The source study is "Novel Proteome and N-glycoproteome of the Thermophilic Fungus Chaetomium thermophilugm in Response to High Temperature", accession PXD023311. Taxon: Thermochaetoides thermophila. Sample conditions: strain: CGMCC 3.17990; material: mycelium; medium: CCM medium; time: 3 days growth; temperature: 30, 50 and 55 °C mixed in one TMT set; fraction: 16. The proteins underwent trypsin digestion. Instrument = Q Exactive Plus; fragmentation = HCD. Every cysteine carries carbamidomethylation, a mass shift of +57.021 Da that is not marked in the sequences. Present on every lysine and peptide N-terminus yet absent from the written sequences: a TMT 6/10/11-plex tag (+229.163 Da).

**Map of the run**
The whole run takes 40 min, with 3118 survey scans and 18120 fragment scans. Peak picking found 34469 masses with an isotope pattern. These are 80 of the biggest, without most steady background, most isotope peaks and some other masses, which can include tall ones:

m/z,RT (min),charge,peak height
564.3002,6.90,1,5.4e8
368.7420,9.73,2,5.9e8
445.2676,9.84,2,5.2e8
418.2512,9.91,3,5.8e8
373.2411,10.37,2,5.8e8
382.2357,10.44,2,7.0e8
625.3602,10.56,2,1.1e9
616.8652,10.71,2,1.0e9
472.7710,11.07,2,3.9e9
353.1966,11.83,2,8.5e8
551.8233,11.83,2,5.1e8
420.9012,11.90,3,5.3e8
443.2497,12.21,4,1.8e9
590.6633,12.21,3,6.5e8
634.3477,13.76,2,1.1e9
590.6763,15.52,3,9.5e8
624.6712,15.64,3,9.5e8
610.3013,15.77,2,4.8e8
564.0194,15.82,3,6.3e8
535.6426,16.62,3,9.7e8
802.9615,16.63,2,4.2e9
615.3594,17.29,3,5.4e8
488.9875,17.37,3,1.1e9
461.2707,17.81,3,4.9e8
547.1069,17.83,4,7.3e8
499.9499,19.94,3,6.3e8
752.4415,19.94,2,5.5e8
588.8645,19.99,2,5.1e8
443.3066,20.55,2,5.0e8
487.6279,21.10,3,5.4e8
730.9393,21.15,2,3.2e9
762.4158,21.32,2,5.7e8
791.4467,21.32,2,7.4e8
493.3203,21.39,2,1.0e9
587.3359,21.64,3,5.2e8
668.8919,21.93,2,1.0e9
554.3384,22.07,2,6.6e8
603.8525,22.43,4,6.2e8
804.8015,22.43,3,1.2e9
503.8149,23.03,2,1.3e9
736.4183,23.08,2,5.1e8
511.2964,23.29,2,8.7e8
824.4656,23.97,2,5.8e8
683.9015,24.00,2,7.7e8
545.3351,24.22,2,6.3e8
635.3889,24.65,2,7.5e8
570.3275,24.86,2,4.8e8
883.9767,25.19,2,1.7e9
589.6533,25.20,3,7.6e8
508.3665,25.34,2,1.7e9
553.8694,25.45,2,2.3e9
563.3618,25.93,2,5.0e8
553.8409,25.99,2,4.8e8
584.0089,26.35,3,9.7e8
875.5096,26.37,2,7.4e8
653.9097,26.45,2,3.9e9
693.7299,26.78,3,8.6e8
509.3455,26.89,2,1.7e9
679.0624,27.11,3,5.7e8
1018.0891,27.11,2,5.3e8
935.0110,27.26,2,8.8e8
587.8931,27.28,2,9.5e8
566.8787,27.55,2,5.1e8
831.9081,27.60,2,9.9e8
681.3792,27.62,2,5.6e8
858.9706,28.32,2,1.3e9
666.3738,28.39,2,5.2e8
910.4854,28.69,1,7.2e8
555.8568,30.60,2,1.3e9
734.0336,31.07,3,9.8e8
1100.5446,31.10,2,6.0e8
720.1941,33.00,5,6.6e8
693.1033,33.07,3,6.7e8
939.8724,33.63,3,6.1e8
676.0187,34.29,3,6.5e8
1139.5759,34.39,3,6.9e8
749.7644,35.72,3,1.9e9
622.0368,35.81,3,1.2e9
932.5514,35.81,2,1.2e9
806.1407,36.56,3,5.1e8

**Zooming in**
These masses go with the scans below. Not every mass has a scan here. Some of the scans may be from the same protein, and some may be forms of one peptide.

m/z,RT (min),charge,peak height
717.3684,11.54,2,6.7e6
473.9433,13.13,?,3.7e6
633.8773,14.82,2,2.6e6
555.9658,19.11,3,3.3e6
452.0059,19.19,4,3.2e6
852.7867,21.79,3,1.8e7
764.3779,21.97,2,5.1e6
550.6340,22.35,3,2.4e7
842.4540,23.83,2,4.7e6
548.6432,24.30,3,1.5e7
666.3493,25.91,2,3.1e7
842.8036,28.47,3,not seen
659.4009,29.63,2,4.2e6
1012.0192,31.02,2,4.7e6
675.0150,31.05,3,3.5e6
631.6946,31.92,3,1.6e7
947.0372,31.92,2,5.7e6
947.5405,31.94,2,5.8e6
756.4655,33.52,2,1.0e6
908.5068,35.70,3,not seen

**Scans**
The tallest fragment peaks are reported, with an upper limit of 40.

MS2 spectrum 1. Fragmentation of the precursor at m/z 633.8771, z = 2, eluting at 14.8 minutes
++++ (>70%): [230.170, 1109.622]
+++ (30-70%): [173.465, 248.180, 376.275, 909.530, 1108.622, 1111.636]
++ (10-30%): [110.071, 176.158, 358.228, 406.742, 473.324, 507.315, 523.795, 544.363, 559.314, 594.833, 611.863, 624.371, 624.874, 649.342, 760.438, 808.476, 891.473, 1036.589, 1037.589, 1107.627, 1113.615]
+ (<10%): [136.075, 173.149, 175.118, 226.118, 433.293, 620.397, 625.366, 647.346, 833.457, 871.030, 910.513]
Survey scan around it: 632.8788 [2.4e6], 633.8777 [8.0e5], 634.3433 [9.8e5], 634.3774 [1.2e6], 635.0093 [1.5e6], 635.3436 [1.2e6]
Fragment annotation: 376.275 = y1+, 507.315 = y2+, 620.397 = y3+, 808.476 = y5+, 909.530 = y6+, 358.228 = b1+, 647.346 = b4+, 760.438 = b5+, 891.473 = b6+, 624.874 = parent-H2O++, 625.366 = parent-NH3++, 230.170 = cleaved tag
Proposed peptide: QTSTLMK (prob. 0.98)
Source protein: Uncharacterized protein (CTHT_0061040, G0SF73, Chaetomium thermophilum)

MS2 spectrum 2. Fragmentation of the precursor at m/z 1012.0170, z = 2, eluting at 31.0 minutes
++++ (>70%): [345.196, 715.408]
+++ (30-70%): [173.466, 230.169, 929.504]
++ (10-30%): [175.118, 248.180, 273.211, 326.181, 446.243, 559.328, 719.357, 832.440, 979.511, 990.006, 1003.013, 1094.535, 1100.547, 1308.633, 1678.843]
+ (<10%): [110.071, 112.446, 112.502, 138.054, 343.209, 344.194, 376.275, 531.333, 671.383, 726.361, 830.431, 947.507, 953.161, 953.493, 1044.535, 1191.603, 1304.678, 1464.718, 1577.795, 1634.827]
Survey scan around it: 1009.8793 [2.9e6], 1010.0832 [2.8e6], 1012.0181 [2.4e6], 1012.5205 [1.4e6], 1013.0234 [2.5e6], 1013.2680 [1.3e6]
Fragment annotation: 175.118 = y1+, 343.209 = y3+, 715.408 = y7+, 830.431 = y8+, 929.504 = y9+, 1044.535 = y10+, 1191.603 = y11+, 1304.678 = y12+, 1464.718 = y13+, 1577.795 = y14+, 1678.843 = y15+, 345.196 = b1+, 446.243 = b2+, 559.328 = b3+, 719.357 = b4+, 832.440 = b5+, 979.511 = b6+, 1094.535 = b7+, 1308.633 = b9+, 326.181 = y3-NH3+, 531.333 = a3+, 1003.013 = parent-H2O++, 230.169 = cleaved tag
Proposed peptide: N[Deamidated]TICLFDVDGTLTPAR (prob. 0.99)
Source protein: Phosphomannomutase (CTHT_0053830, G0SBJ8, Chaetomium thermophilum)

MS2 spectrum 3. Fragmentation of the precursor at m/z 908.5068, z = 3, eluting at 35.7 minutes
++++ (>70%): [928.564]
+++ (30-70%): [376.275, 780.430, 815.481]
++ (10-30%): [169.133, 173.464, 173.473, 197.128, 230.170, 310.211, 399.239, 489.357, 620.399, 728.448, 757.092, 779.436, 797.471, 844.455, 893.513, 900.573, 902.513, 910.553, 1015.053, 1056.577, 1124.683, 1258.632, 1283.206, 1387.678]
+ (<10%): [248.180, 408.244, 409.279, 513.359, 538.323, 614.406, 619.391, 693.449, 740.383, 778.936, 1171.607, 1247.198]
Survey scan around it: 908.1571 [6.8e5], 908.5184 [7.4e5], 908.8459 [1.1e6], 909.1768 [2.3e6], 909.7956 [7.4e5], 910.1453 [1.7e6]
Fragment annotation: 376.275 = y1+, 489.357 = y2+, 620.399 = y3+, 780.430 = y4+, 893.513 = y5+, 1056.577 = y6+, 1171.607 = y7+, 1258.632 = y8+, 1387.678 = y9+, 513.359 = b3+, 614.406 = b4+, 728.448 = b5+, 815.481 = b6+, 928.564 = b7+, 1124.683 = b9+, 797.471 = b6-H2O+, 910.553 = b7-H2O+, 900.573 = a7+, 169.133 = int(PV-CO), 197.128 = int(PV), 310.211 = int(IPV), 409.279 = int(PVLV), 538.323 = int(PVLVE), 230.170 = cleaved tag
Proposed peptide: VLATNSIPVLVESDYICMLK (prob. 0.99)
Source protein: Putative resistance protein (CTHT_0025910, G0S691, Chaetomium thermophilum)

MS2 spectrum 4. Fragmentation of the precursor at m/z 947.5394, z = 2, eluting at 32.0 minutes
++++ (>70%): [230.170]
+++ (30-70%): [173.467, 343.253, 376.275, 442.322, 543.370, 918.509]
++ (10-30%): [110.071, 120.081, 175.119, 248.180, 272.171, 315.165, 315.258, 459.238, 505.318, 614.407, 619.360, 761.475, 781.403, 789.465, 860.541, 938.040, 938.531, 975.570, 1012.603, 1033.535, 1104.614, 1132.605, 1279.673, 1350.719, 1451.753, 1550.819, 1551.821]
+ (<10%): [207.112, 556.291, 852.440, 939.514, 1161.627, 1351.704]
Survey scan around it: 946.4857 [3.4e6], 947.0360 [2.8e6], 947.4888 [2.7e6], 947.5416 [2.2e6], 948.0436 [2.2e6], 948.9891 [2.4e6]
Fragment annotation: 376.275 = y1+, 505.318 = y2+, 619.360 = y3+, 789.465 = y5+, 918.509 = y6+, 1033.535 = y7+, 1132.605 = y8+, 1279.673 = y9+, 1350.719 = y10+, 1451.753 = y11+, 1550.819 = y12+, 343.253 = b1+, 442.322 = b2+, 543.370 = b3+, 614.407 = b4+, 761.475 = b5+, 860.541 = b6+, 975.570 = b7+, 1104.614 = b8+, 1161.627 = b9+, 315.258 = a1+, 938.040 = parent-H2O++, 938.531 = parent-NH3++, 120.081 = imm(F), 230.170 = cleaved tag, 1551.821 = y12+ isotope
Proposed peptide: IVTAFVDEGLNEK isolated at M+1 (prob. 0.99)
Source protein: uracil phosphoribosyltransferase (CTHT_0028000, G0S7F9, Chaetomium thermophilum)

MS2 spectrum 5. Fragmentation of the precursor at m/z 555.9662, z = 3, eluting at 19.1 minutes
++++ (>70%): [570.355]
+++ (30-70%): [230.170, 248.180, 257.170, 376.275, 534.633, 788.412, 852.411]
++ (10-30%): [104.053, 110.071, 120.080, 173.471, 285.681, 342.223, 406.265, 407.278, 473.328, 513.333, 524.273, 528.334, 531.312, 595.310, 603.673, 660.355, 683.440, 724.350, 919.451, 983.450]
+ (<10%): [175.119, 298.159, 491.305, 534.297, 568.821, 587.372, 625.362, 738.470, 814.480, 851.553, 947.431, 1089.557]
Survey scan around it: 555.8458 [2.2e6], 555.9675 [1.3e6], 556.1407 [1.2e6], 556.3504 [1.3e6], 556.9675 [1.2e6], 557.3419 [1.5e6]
Fragment annotation: 376.275 = y1+, 513.333 = y2+, 257.170 = y2++, 570.355 = y3+, 285.681 = y3++, 683.440 = y4+, 342.223 = y4++, 814.480 = y5+, 524.273 = b2+, 595.310 = b3+, 724.350 = b4+, 852.411 = b5+, 983.450 = b6+, 531.312 = b3-CH4SO+, 660.355 = b4-CH4SO+, 788.412 = b5-CH4SO+, 919.451 = b6-CH4SO+, 1089.557 = b8-CH4SO+, 534.633 = parent-CH4SO+++, 104.053 = imm(M), 110.071 = imm(H), 120.080 = imm(F), 230.170 = cleaved tag
Proposed peptide: M[Oxidation]FAEQMIGHK (prob. 0.99)
Source protein: Succinate--CoA ligase [ADP-forming] subunit beta, mitochondrial (CTHT_0005390, G0RY46, Chaetomium thermophilum)

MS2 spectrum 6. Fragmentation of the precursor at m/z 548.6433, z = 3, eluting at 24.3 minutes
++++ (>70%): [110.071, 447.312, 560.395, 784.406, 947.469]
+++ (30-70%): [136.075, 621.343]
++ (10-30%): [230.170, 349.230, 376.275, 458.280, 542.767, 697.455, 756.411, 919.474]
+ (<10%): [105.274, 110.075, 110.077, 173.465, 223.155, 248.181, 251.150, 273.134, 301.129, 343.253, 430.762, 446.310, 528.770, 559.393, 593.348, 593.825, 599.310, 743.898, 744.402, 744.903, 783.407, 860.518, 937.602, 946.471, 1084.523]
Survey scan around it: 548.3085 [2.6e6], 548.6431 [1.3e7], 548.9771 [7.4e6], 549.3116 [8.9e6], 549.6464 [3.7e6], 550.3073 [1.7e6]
Fragment annotation: 376.275 = y1+, 447.312 = y2+, 560.395 = y3+, 697.455 = y4+, 349.230 = y4++, 860.518 = y5+, 430.762 = y5++, 593.825 = y7++, 343.253 = b1+, 458.280 = b2+, 621.343 = b3+, 784.406 = b4+, 947.469 = b5+, 1084.523 = b6+, 542.767 = b6++, 599.310 = b7++, 593.348 = a3+, 756.411 = a4+, 919.474 = a5+, 223.155 = int(HL-CO), 251.150 = int(HL), 273.134 = int(YH-CO), 301.129 = int(YH), 110.071 = imm(H), 136.075 = imm(Y), 230.170 = cleaved tag
Proposed peptide: LDYYYHLAK (prob. 0.99)
Source protein: trimethyllysine dioxygenase (CTHT_0067480, G0SGT3, Chaetomium thermophilum)

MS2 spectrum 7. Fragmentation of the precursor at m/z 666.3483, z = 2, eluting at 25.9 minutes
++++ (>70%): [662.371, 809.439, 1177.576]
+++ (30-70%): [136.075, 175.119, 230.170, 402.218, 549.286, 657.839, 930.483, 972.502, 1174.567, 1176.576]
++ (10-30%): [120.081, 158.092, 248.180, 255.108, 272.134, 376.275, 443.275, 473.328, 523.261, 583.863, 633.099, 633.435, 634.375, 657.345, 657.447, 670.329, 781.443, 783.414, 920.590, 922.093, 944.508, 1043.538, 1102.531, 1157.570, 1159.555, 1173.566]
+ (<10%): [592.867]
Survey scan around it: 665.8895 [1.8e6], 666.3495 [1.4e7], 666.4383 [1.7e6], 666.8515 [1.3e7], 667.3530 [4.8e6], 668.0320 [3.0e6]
Fragment annotation: 175.119 = y1+, 523.261 = y4+, 670.329 = y5+, 783.414 = y6+, 930.483 = y7+, 402.218 = b2+, 549.286 = b3+, 662.371 = b4+, 809.439 = b5+, 972.502 = b6+, 1043.538 = b7+, 158.092 = y1-NH3+, 272.134 = y2-NH3+, 634.375 = a4+, 781.443 = a5+, 944.508 = a6+, 657.345 = parent-H2O++, 657.839 = parent-NH3++, 120.081 = imm(F), 136.075 = imm(Y), 230.170 = cleaved tag
Proposed peptide: GDFIFYANR (prob. 0.99)
Source protein: uracil phosphoribosyltransferase (CTHT_0028000, G0S7F9, Chaetomium thermophilum)

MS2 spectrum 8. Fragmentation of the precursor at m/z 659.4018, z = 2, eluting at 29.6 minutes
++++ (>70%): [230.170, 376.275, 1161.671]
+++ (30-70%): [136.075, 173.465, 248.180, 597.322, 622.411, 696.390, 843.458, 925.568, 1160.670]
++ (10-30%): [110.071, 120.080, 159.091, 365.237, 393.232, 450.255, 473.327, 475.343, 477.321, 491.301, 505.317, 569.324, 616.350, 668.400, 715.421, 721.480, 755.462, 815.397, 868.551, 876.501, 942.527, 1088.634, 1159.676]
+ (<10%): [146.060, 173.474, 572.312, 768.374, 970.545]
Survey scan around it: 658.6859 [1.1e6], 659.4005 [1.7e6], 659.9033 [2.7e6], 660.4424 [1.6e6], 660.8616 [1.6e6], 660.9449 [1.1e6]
Fragment annotation: 376.275 = y1+, 475.343 = y2+, 622.411 = y3+, 721.480 = y4+, 868.551 = y5+, 925.568 = y6+, 393.232 = b1+, 450.255 = b2+, 597.322 = b3+, 696.390 = b4+, 843.458 = b5+, 942.527 = b6+, 365.237 = a1+, 569.324 = a3+, 668.400 = a4+, 120.080 = imm(F), 136.075 = imm(Y), 230.170 = cleaved tag
Proposed peptide: YGFVFVK (prob. 0.99)
Source protein: trimethyllysine dioxygenase (CTHT_0067480, G0SGT3, Chaetomium thermophilum)

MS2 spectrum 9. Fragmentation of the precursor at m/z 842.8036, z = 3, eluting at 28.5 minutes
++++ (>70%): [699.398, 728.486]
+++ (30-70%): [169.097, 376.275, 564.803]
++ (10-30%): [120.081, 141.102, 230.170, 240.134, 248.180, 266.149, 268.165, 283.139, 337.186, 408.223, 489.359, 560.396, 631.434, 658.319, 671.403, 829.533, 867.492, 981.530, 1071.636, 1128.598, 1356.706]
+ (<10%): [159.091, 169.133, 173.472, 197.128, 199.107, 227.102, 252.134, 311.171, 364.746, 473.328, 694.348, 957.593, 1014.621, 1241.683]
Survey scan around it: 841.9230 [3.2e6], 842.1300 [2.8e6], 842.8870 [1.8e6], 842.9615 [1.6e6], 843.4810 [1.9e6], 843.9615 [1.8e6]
Fragment annotation: 376.275 = y1+, 489.359 = y2+, 560.396 = y3+, 631.434 = y4+, 728.486 = y5+, 364.746 = y5++, 829.533 = y6+, 957.593 = y8+, 1014.621 = y9+, 1071.636 = y10+, 699.398 = b5+, 867.492 = b7+, 981.530 = b8+, 1128.598 = b9+, 1241.683 = b10+, 1356.706 = b11+, 671.403 = a5+, 141.102 = int(PA-CO), 169.097 = int(PA), 199.107 = int(TP), 240.134 = int(PAA), 283.139 = int(GQP), 658.319 = int(PANFLD), 120.081 = imm(F), 230.170 = cleaved tag
Proposed peptide: LNGGQPANFLDVGGGATPAAIK (prob. 0.99)
Source protein: Succinate--CoA ligase [ADP-forming] subunit beta, mitochondrial (CTHT_0005390, G0RY46, Chaetomium thermophilum)

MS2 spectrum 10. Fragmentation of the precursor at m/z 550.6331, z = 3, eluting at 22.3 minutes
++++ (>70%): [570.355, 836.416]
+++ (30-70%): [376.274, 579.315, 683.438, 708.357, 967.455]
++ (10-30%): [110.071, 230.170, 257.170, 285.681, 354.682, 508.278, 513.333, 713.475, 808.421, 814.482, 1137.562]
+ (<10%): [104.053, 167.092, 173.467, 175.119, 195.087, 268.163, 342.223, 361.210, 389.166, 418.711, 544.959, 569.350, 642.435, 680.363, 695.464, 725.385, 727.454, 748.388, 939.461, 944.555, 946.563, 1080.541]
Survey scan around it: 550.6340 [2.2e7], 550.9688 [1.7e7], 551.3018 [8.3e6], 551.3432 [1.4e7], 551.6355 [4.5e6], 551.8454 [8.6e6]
Compared with scan 5, the neutral mass is about 16.00 Da lighter. Shared peaks include that scan's y1+, y2+, y2++, y3+, y3++, y4+, y4++ and y5+. Moved by the same mass: that scan's b2+ to 508.278, b3+ to 579.315, b4+ to 708.357, b5+ to 836.416, b6+ to 967.455.
Fragment annotation: 376.274 = y1+, 513.333 = y2+, 257.170 = y2++, 570.355 = y3+, 285.681 = y3++, 683.438 = y4+, 342.223 = y4++, 814.482 = y5+, 361.210 = b1+, 508.278 = b2+, 579.315 = b3+, 708.357 = b4+, 836.416 = b5+, 967.455 = b6+, 1080.541 = b7+, 1137.562 = b8+, 680.363 = a4+, 808.421 = a5+, 939.461 = a6+, 544.959 = parent-NH3+++, 167.092 = int(GH-CO), 195.087 = int(GH), 104.053 = imm(M), 110.071 = imm(H), 230.170 = cleaved tag
Proposed peptide: MFAEQMIGHK (prob. 0.99)
Source protein: Succinate--CoA ligase [ADP-forming] subunit beta, mitochondrial (CTHT_0005390, G0RY46, Chaetomium thermophilum)

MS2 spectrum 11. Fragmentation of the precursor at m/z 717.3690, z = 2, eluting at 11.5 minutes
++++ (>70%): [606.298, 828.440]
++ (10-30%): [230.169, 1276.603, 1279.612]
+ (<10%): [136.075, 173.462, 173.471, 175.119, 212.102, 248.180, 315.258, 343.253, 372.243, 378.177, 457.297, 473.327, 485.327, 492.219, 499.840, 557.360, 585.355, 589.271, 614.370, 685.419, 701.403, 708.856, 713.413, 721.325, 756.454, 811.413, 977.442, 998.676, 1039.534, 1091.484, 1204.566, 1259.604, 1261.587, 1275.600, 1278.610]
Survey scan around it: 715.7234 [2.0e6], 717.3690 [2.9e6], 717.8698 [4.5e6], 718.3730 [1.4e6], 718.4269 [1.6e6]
Fragment annotation: 175.119 = y1+, 606.298 = y5+, 721.325 = y6+, 977.442 = y8+, 1091.484 = y9+, 343.253 = b1+, 457.297 = b2+, 585.355 = b3+, 713.413 = b4+, 828.440 = b5+, 1039.534 = b7+, 378.177 = y3-NH3+, 492.219 = y4-NH3+, 589.271 = y5-NH3+, 811.413 = b5-NH3+, 315.258 = a1+, 557.360 = a3+, 685.419 = a4+, 708.856 = parent-NH3++, 212.102 = int(PN), 136.075 = imm(Y), 230.169 = cleaved tag
Proposed peptide: LNQQDPNYGR (prob. 0.99)
Source protein: THO complex subunit 2 (CTHT_0037990, G0S891, Chaetomium thermophilum)

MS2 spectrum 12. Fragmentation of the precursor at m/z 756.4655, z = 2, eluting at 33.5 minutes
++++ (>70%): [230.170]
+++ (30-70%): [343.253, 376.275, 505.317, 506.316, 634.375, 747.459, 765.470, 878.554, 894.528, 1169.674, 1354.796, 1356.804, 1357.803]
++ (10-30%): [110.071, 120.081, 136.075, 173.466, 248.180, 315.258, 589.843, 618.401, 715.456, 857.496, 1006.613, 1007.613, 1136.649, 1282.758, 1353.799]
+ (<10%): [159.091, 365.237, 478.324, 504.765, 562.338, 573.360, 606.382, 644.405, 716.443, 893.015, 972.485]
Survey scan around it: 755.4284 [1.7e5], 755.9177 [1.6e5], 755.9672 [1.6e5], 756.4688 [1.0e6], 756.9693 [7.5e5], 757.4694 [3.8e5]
Fragment annotation: 376.275 = y1+, 505.317 = y2+, 618.401 = y3+, 765.470 = y4+, 878.554 = y5+, 1006.613 = y6+, 1169.674 = y7+, 343.253 = b1+, 506.316 = b2+, 634.375 = b3+, 747.459 = b4+, 894.528 = b5+, 1007.613 = b6+, 1136.649 = b7+, 315.258 = a1+, 478.324 = a2+, 606.382 = a3+, 120.081 = imm(F), 136.075 = imm(Y), 230.170 = cleaved tag
Proposed peptide: LYQIFLEK (prob. 0.99)
Source protein: Succinate--CoA ligase [ADP-forming] subunit beta, mitochondrial (CTHT_0005390, G0RY46, Chaetomium thermophilum)

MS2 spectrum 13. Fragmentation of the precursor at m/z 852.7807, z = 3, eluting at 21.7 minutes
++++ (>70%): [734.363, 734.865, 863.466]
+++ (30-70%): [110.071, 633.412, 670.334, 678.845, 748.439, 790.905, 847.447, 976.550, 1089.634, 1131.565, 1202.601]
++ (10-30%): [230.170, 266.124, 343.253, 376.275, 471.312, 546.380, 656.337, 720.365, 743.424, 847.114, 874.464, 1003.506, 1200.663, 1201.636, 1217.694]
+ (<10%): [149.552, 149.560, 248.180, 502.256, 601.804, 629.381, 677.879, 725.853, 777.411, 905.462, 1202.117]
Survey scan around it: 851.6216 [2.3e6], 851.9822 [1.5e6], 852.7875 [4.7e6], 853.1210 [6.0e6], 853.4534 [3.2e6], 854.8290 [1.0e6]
Fragment annotation: 376.275 = y1+, 546.380 = y3+, 633.412 = y4+, 748.439 = y5+, 863.466 = y6+, 976.550 = y7+, 1089.634 = y8+, 1217.694 = y9+, 677.879 = y10++, 343.253 = b1+, 471.312 = b2+, 629.381 = b4+, 743.424 = b5+, 874.464 = b6+, 1003.506 = b7+, 1131.565 = b8+, 1202.601 = b9+, 670.334 = b10++, 734.363 = b11++, 790.905 = b12++, 847.447 = b13++, 1200.663 = y9-NH3+, 725.853 = b11-NH3++, 847.114 = parent-NH3+++, 266.124 = int(HQ), 110.071 = imm(H), 230.170 = cleaved tag, 734.865 = b11++ isotope
Proposed peptide: LQGTNMEQAHQLIN[Deamidated]DSGLK (prob. 0.90)
Source protein: Succinate--CoA ligase [ADP-forming] subunit beta, mitochondrial (CTHT_0005390, G0RY46, Chaetomium thermophilum)

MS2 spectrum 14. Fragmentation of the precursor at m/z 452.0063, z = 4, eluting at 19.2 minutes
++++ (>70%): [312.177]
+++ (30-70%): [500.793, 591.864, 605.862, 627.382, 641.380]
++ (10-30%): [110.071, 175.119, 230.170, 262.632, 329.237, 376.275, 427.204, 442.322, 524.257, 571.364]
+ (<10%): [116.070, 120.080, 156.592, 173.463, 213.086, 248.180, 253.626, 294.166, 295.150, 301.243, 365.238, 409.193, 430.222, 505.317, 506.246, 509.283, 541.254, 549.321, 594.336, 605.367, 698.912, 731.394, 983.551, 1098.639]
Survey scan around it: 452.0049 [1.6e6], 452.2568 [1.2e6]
Fragment annotation: 175.119 = y1+, 312.177 = y2+, 156.592 = y2++, 427.204 = y3+, 524.257 = y4+, 262.632 = y4++, 329.237 = b1+, 442.322 = b2+, 571.364 = b3+, 731.394 = b4+, 500.793 = b6++, 549.321 = b7++, 605.862 = b8++, 641.380 = b9++, 294.166 = y2-H2O+, 295.150 = y2-NH3+, 409.193 = y3-H2O+, 506.246 = y4-H2O+, 983.551 = b6-NH3+, 301.243 = a1+, 213.086 = int(PN[Deamidated]), 430.222 = int(CIR), 110.071 = imm(H), 230.170 = cleaved tag
Proposed peptide: VLECIRPLAPN[Deamidated]HR (prob. 0.99)
Source protein: trimethyllysine dioxygenase (CTHT_0067480, G0SGT3, Chaetomium thermophilum)

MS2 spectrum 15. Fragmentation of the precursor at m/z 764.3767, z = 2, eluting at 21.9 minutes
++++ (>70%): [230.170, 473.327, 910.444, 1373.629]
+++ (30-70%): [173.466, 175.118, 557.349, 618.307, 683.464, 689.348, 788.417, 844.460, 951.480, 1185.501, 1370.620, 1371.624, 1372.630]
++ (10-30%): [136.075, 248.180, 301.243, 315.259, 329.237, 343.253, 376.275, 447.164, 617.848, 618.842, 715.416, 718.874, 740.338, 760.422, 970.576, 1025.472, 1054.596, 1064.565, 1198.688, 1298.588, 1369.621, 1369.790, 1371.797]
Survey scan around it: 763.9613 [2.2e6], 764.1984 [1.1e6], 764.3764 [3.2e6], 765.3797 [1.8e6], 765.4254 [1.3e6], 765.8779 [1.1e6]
Fragment annotation: 175.118 = y1+, 740.338 = y5+, 910.444 = y7+, 1025.472 = y8+, 1185.501 = y9+, 343.253 = b1+, 618.307 = b3+, 689.348 = b4+, 788.417 = b5+, 951.480 = b6+, 1064.565 = b7+, 447.164 = y3-NH3+, 315.259 = a1+, 760.422 = a5+, 136.075 = imm(Y), 230.170 = cleaved tag
Proposed peptide: LCN[Deamidated]AVYICER (prob. 0.99)
Source protein: Succinate--CoA ligase [ADP-forming] subunit beta, mitochondrial (CTHT_0005390, G0RY46, Chaetomium thermophilum)

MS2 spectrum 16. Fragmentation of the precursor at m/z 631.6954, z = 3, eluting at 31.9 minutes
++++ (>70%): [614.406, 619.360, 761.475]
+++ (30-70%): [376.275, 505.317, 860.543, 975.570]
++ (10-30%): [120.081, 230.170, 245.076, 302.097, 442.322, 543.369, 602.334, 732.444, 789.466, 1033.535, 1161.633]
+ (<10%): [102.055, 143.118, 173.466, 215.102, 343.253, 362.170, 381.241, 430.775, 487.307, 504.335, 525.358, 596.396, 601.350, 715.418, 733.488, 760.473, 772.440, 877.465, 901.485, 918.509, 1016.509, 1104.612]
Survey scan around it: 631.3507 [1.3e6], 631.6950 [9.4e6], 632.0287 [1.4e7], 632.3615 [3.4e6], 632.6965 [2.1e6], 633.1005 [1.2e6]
Fragment annotation: 376.275 = y1+, 505.317 = y2+, 619.360 = y3+, 732.444 = y4+, 789.466 = y5+, 918.509 = y6+, 1033.535 = y7+, 343.253 = b1+, 442.322 = b2+, 543.369 = b3+, 614.406 = b4+, 761.475 = b5+, 860.543 = b6+, 975.570 = b7+, 1104.612 = b8+, 1161.633 = b9+, 487.307 = y2-H2O+, 601.350 = y3-H2O+, 602.334 = y3-NH3+, 715.418 = y4-NH3+, 772.440 = y5-NH3+, 901.485 = y6-NH3+, 1016.509 = y7-NH3+, 525.358 = b3-H2O+, 596.396 = b4-H2O+, 215.102 = int(VD), 245.076 = int(DE), 302.097 = int(DEG), 362.170 = int(FVD), 102.055 = imm(E), 120.081 = imm(F), 230.170 = cleaved tag
Proposed peptide: IVTAFVDEGLNEK (prob. 0.99)
Source protein: uracil phosphoribosyltransferase (CTHT_0028000, G0S7F9, Chaetomium thermophilum)

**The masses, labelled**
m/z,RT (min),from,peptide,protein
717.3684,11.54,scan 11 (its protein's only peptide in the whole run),LNQQDPNYGR,THO complex subunit 2 (G0S891) (rests on one peptide)
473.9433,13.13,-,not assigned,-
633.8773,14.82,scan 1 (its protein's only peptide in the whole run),QTSTLMK,Uncharacterized protein (G0SF73) (rests on one peptide)
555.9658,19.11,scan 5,M[Oxidation]FAEQMIGHK,"Succinate--CoA ligase [ADP-forming] subunit beta, mitochondrial (G0RY46)"
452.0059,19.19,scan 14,VLECIRPLAPN[Deamidated]HR,trimethyllysine dioxygenase (G0SGT3)
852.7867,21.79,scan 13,LQGTNMEQAHQLIN[Deamidated]DSGLK,"Succinate--CoA ligase [ADP-forming] subunit beta, mitochondrial (G0RY46)"
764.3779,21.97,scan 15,LCN[Deamidated]AVYICER,"Succinate--CoA ligase [ADP-forming] subunit beta, mitochondrial (G0RY46)"
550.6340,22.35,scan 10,MFAEQMIGHK,"Succinate--CoA ligase [ADP-forming] subunit beta, mitochondrial (G0RY46)"
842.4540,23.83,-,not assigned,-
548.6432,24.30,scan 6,LDYYYHLAK,trimethyllysine dioxygenase (G0SGT3)
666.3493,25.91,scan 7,GDFIFYANR,uracil phosphoribosyltransferase (G0S7F9)
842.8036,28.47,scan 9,LNGGQPANFLDVGGGATPAAIK,"Succinate--CoA ligase [ADP-forming] subunit beta, mitochondrial (G0RY46)"
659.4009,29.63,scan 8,YGFVFVK,trimethyllysine dioxygenase (G0SGT3)
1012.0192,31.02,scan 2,N[Deamidated]TICLFDVDGTLTPAR,Phosphomannomutase (G0SBJ8)
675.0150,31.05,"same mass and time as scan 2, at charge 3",N[Deamidated]TICLFDVDGTLTPAR,Phosphomannomutase (G0SBJ8)
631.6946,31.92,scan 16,IVTAFVDEGLNEK,uracil phosphoribosyltransferase (G0S7F9)
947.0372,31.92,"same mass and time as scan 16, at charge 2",IVTAFVDEGLNEK,uracil phosphoribosyltransferase (G0S7F9)
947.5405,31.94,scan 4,IVTAFVDEGLNEK isolated at M+1,uracil phosphoribosyltransferase (G0S7F9)
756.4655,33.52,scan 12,LYQIFLEK,"Succinate--CoA ligase [ADP-forming] subunit beta, mitochondrial (G0RY46)"
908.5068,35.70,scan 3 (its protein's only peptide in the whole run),VLATNSIPVLVESDYICMLK,Putative resistance protein (G0S691) (rests on one peptide)

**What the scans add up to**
- Scans 4, 7 and 16: 2 peptides of uracil phosphoribosyltransferase (CTHT_0028000, G0S7F9, Chaetomium thermophilum). These scans cover residues 57-65 and 211-223 of its 224 residues.
- Scans 5, 9, 10, 12, 13 and 15: 5 peptides of Succinate--CoA ligase [ADP-forming] subunit beta, mitochondrial (CTHT_0005390, G0RY46, Chaetomium thermophilum). These scans cover residues 557-566, 578-587, 670-677, 764-785 and 835-853 of its 890 residues.
- Scans 6, 8 and 14: 3 peptides of trimethyllysine dioxygenase (CTHT_0067480, G0SGT3, Chaetomium thermophilum). These scans cover residues 96-108, 229-235 and 336-344 of its 480 residues.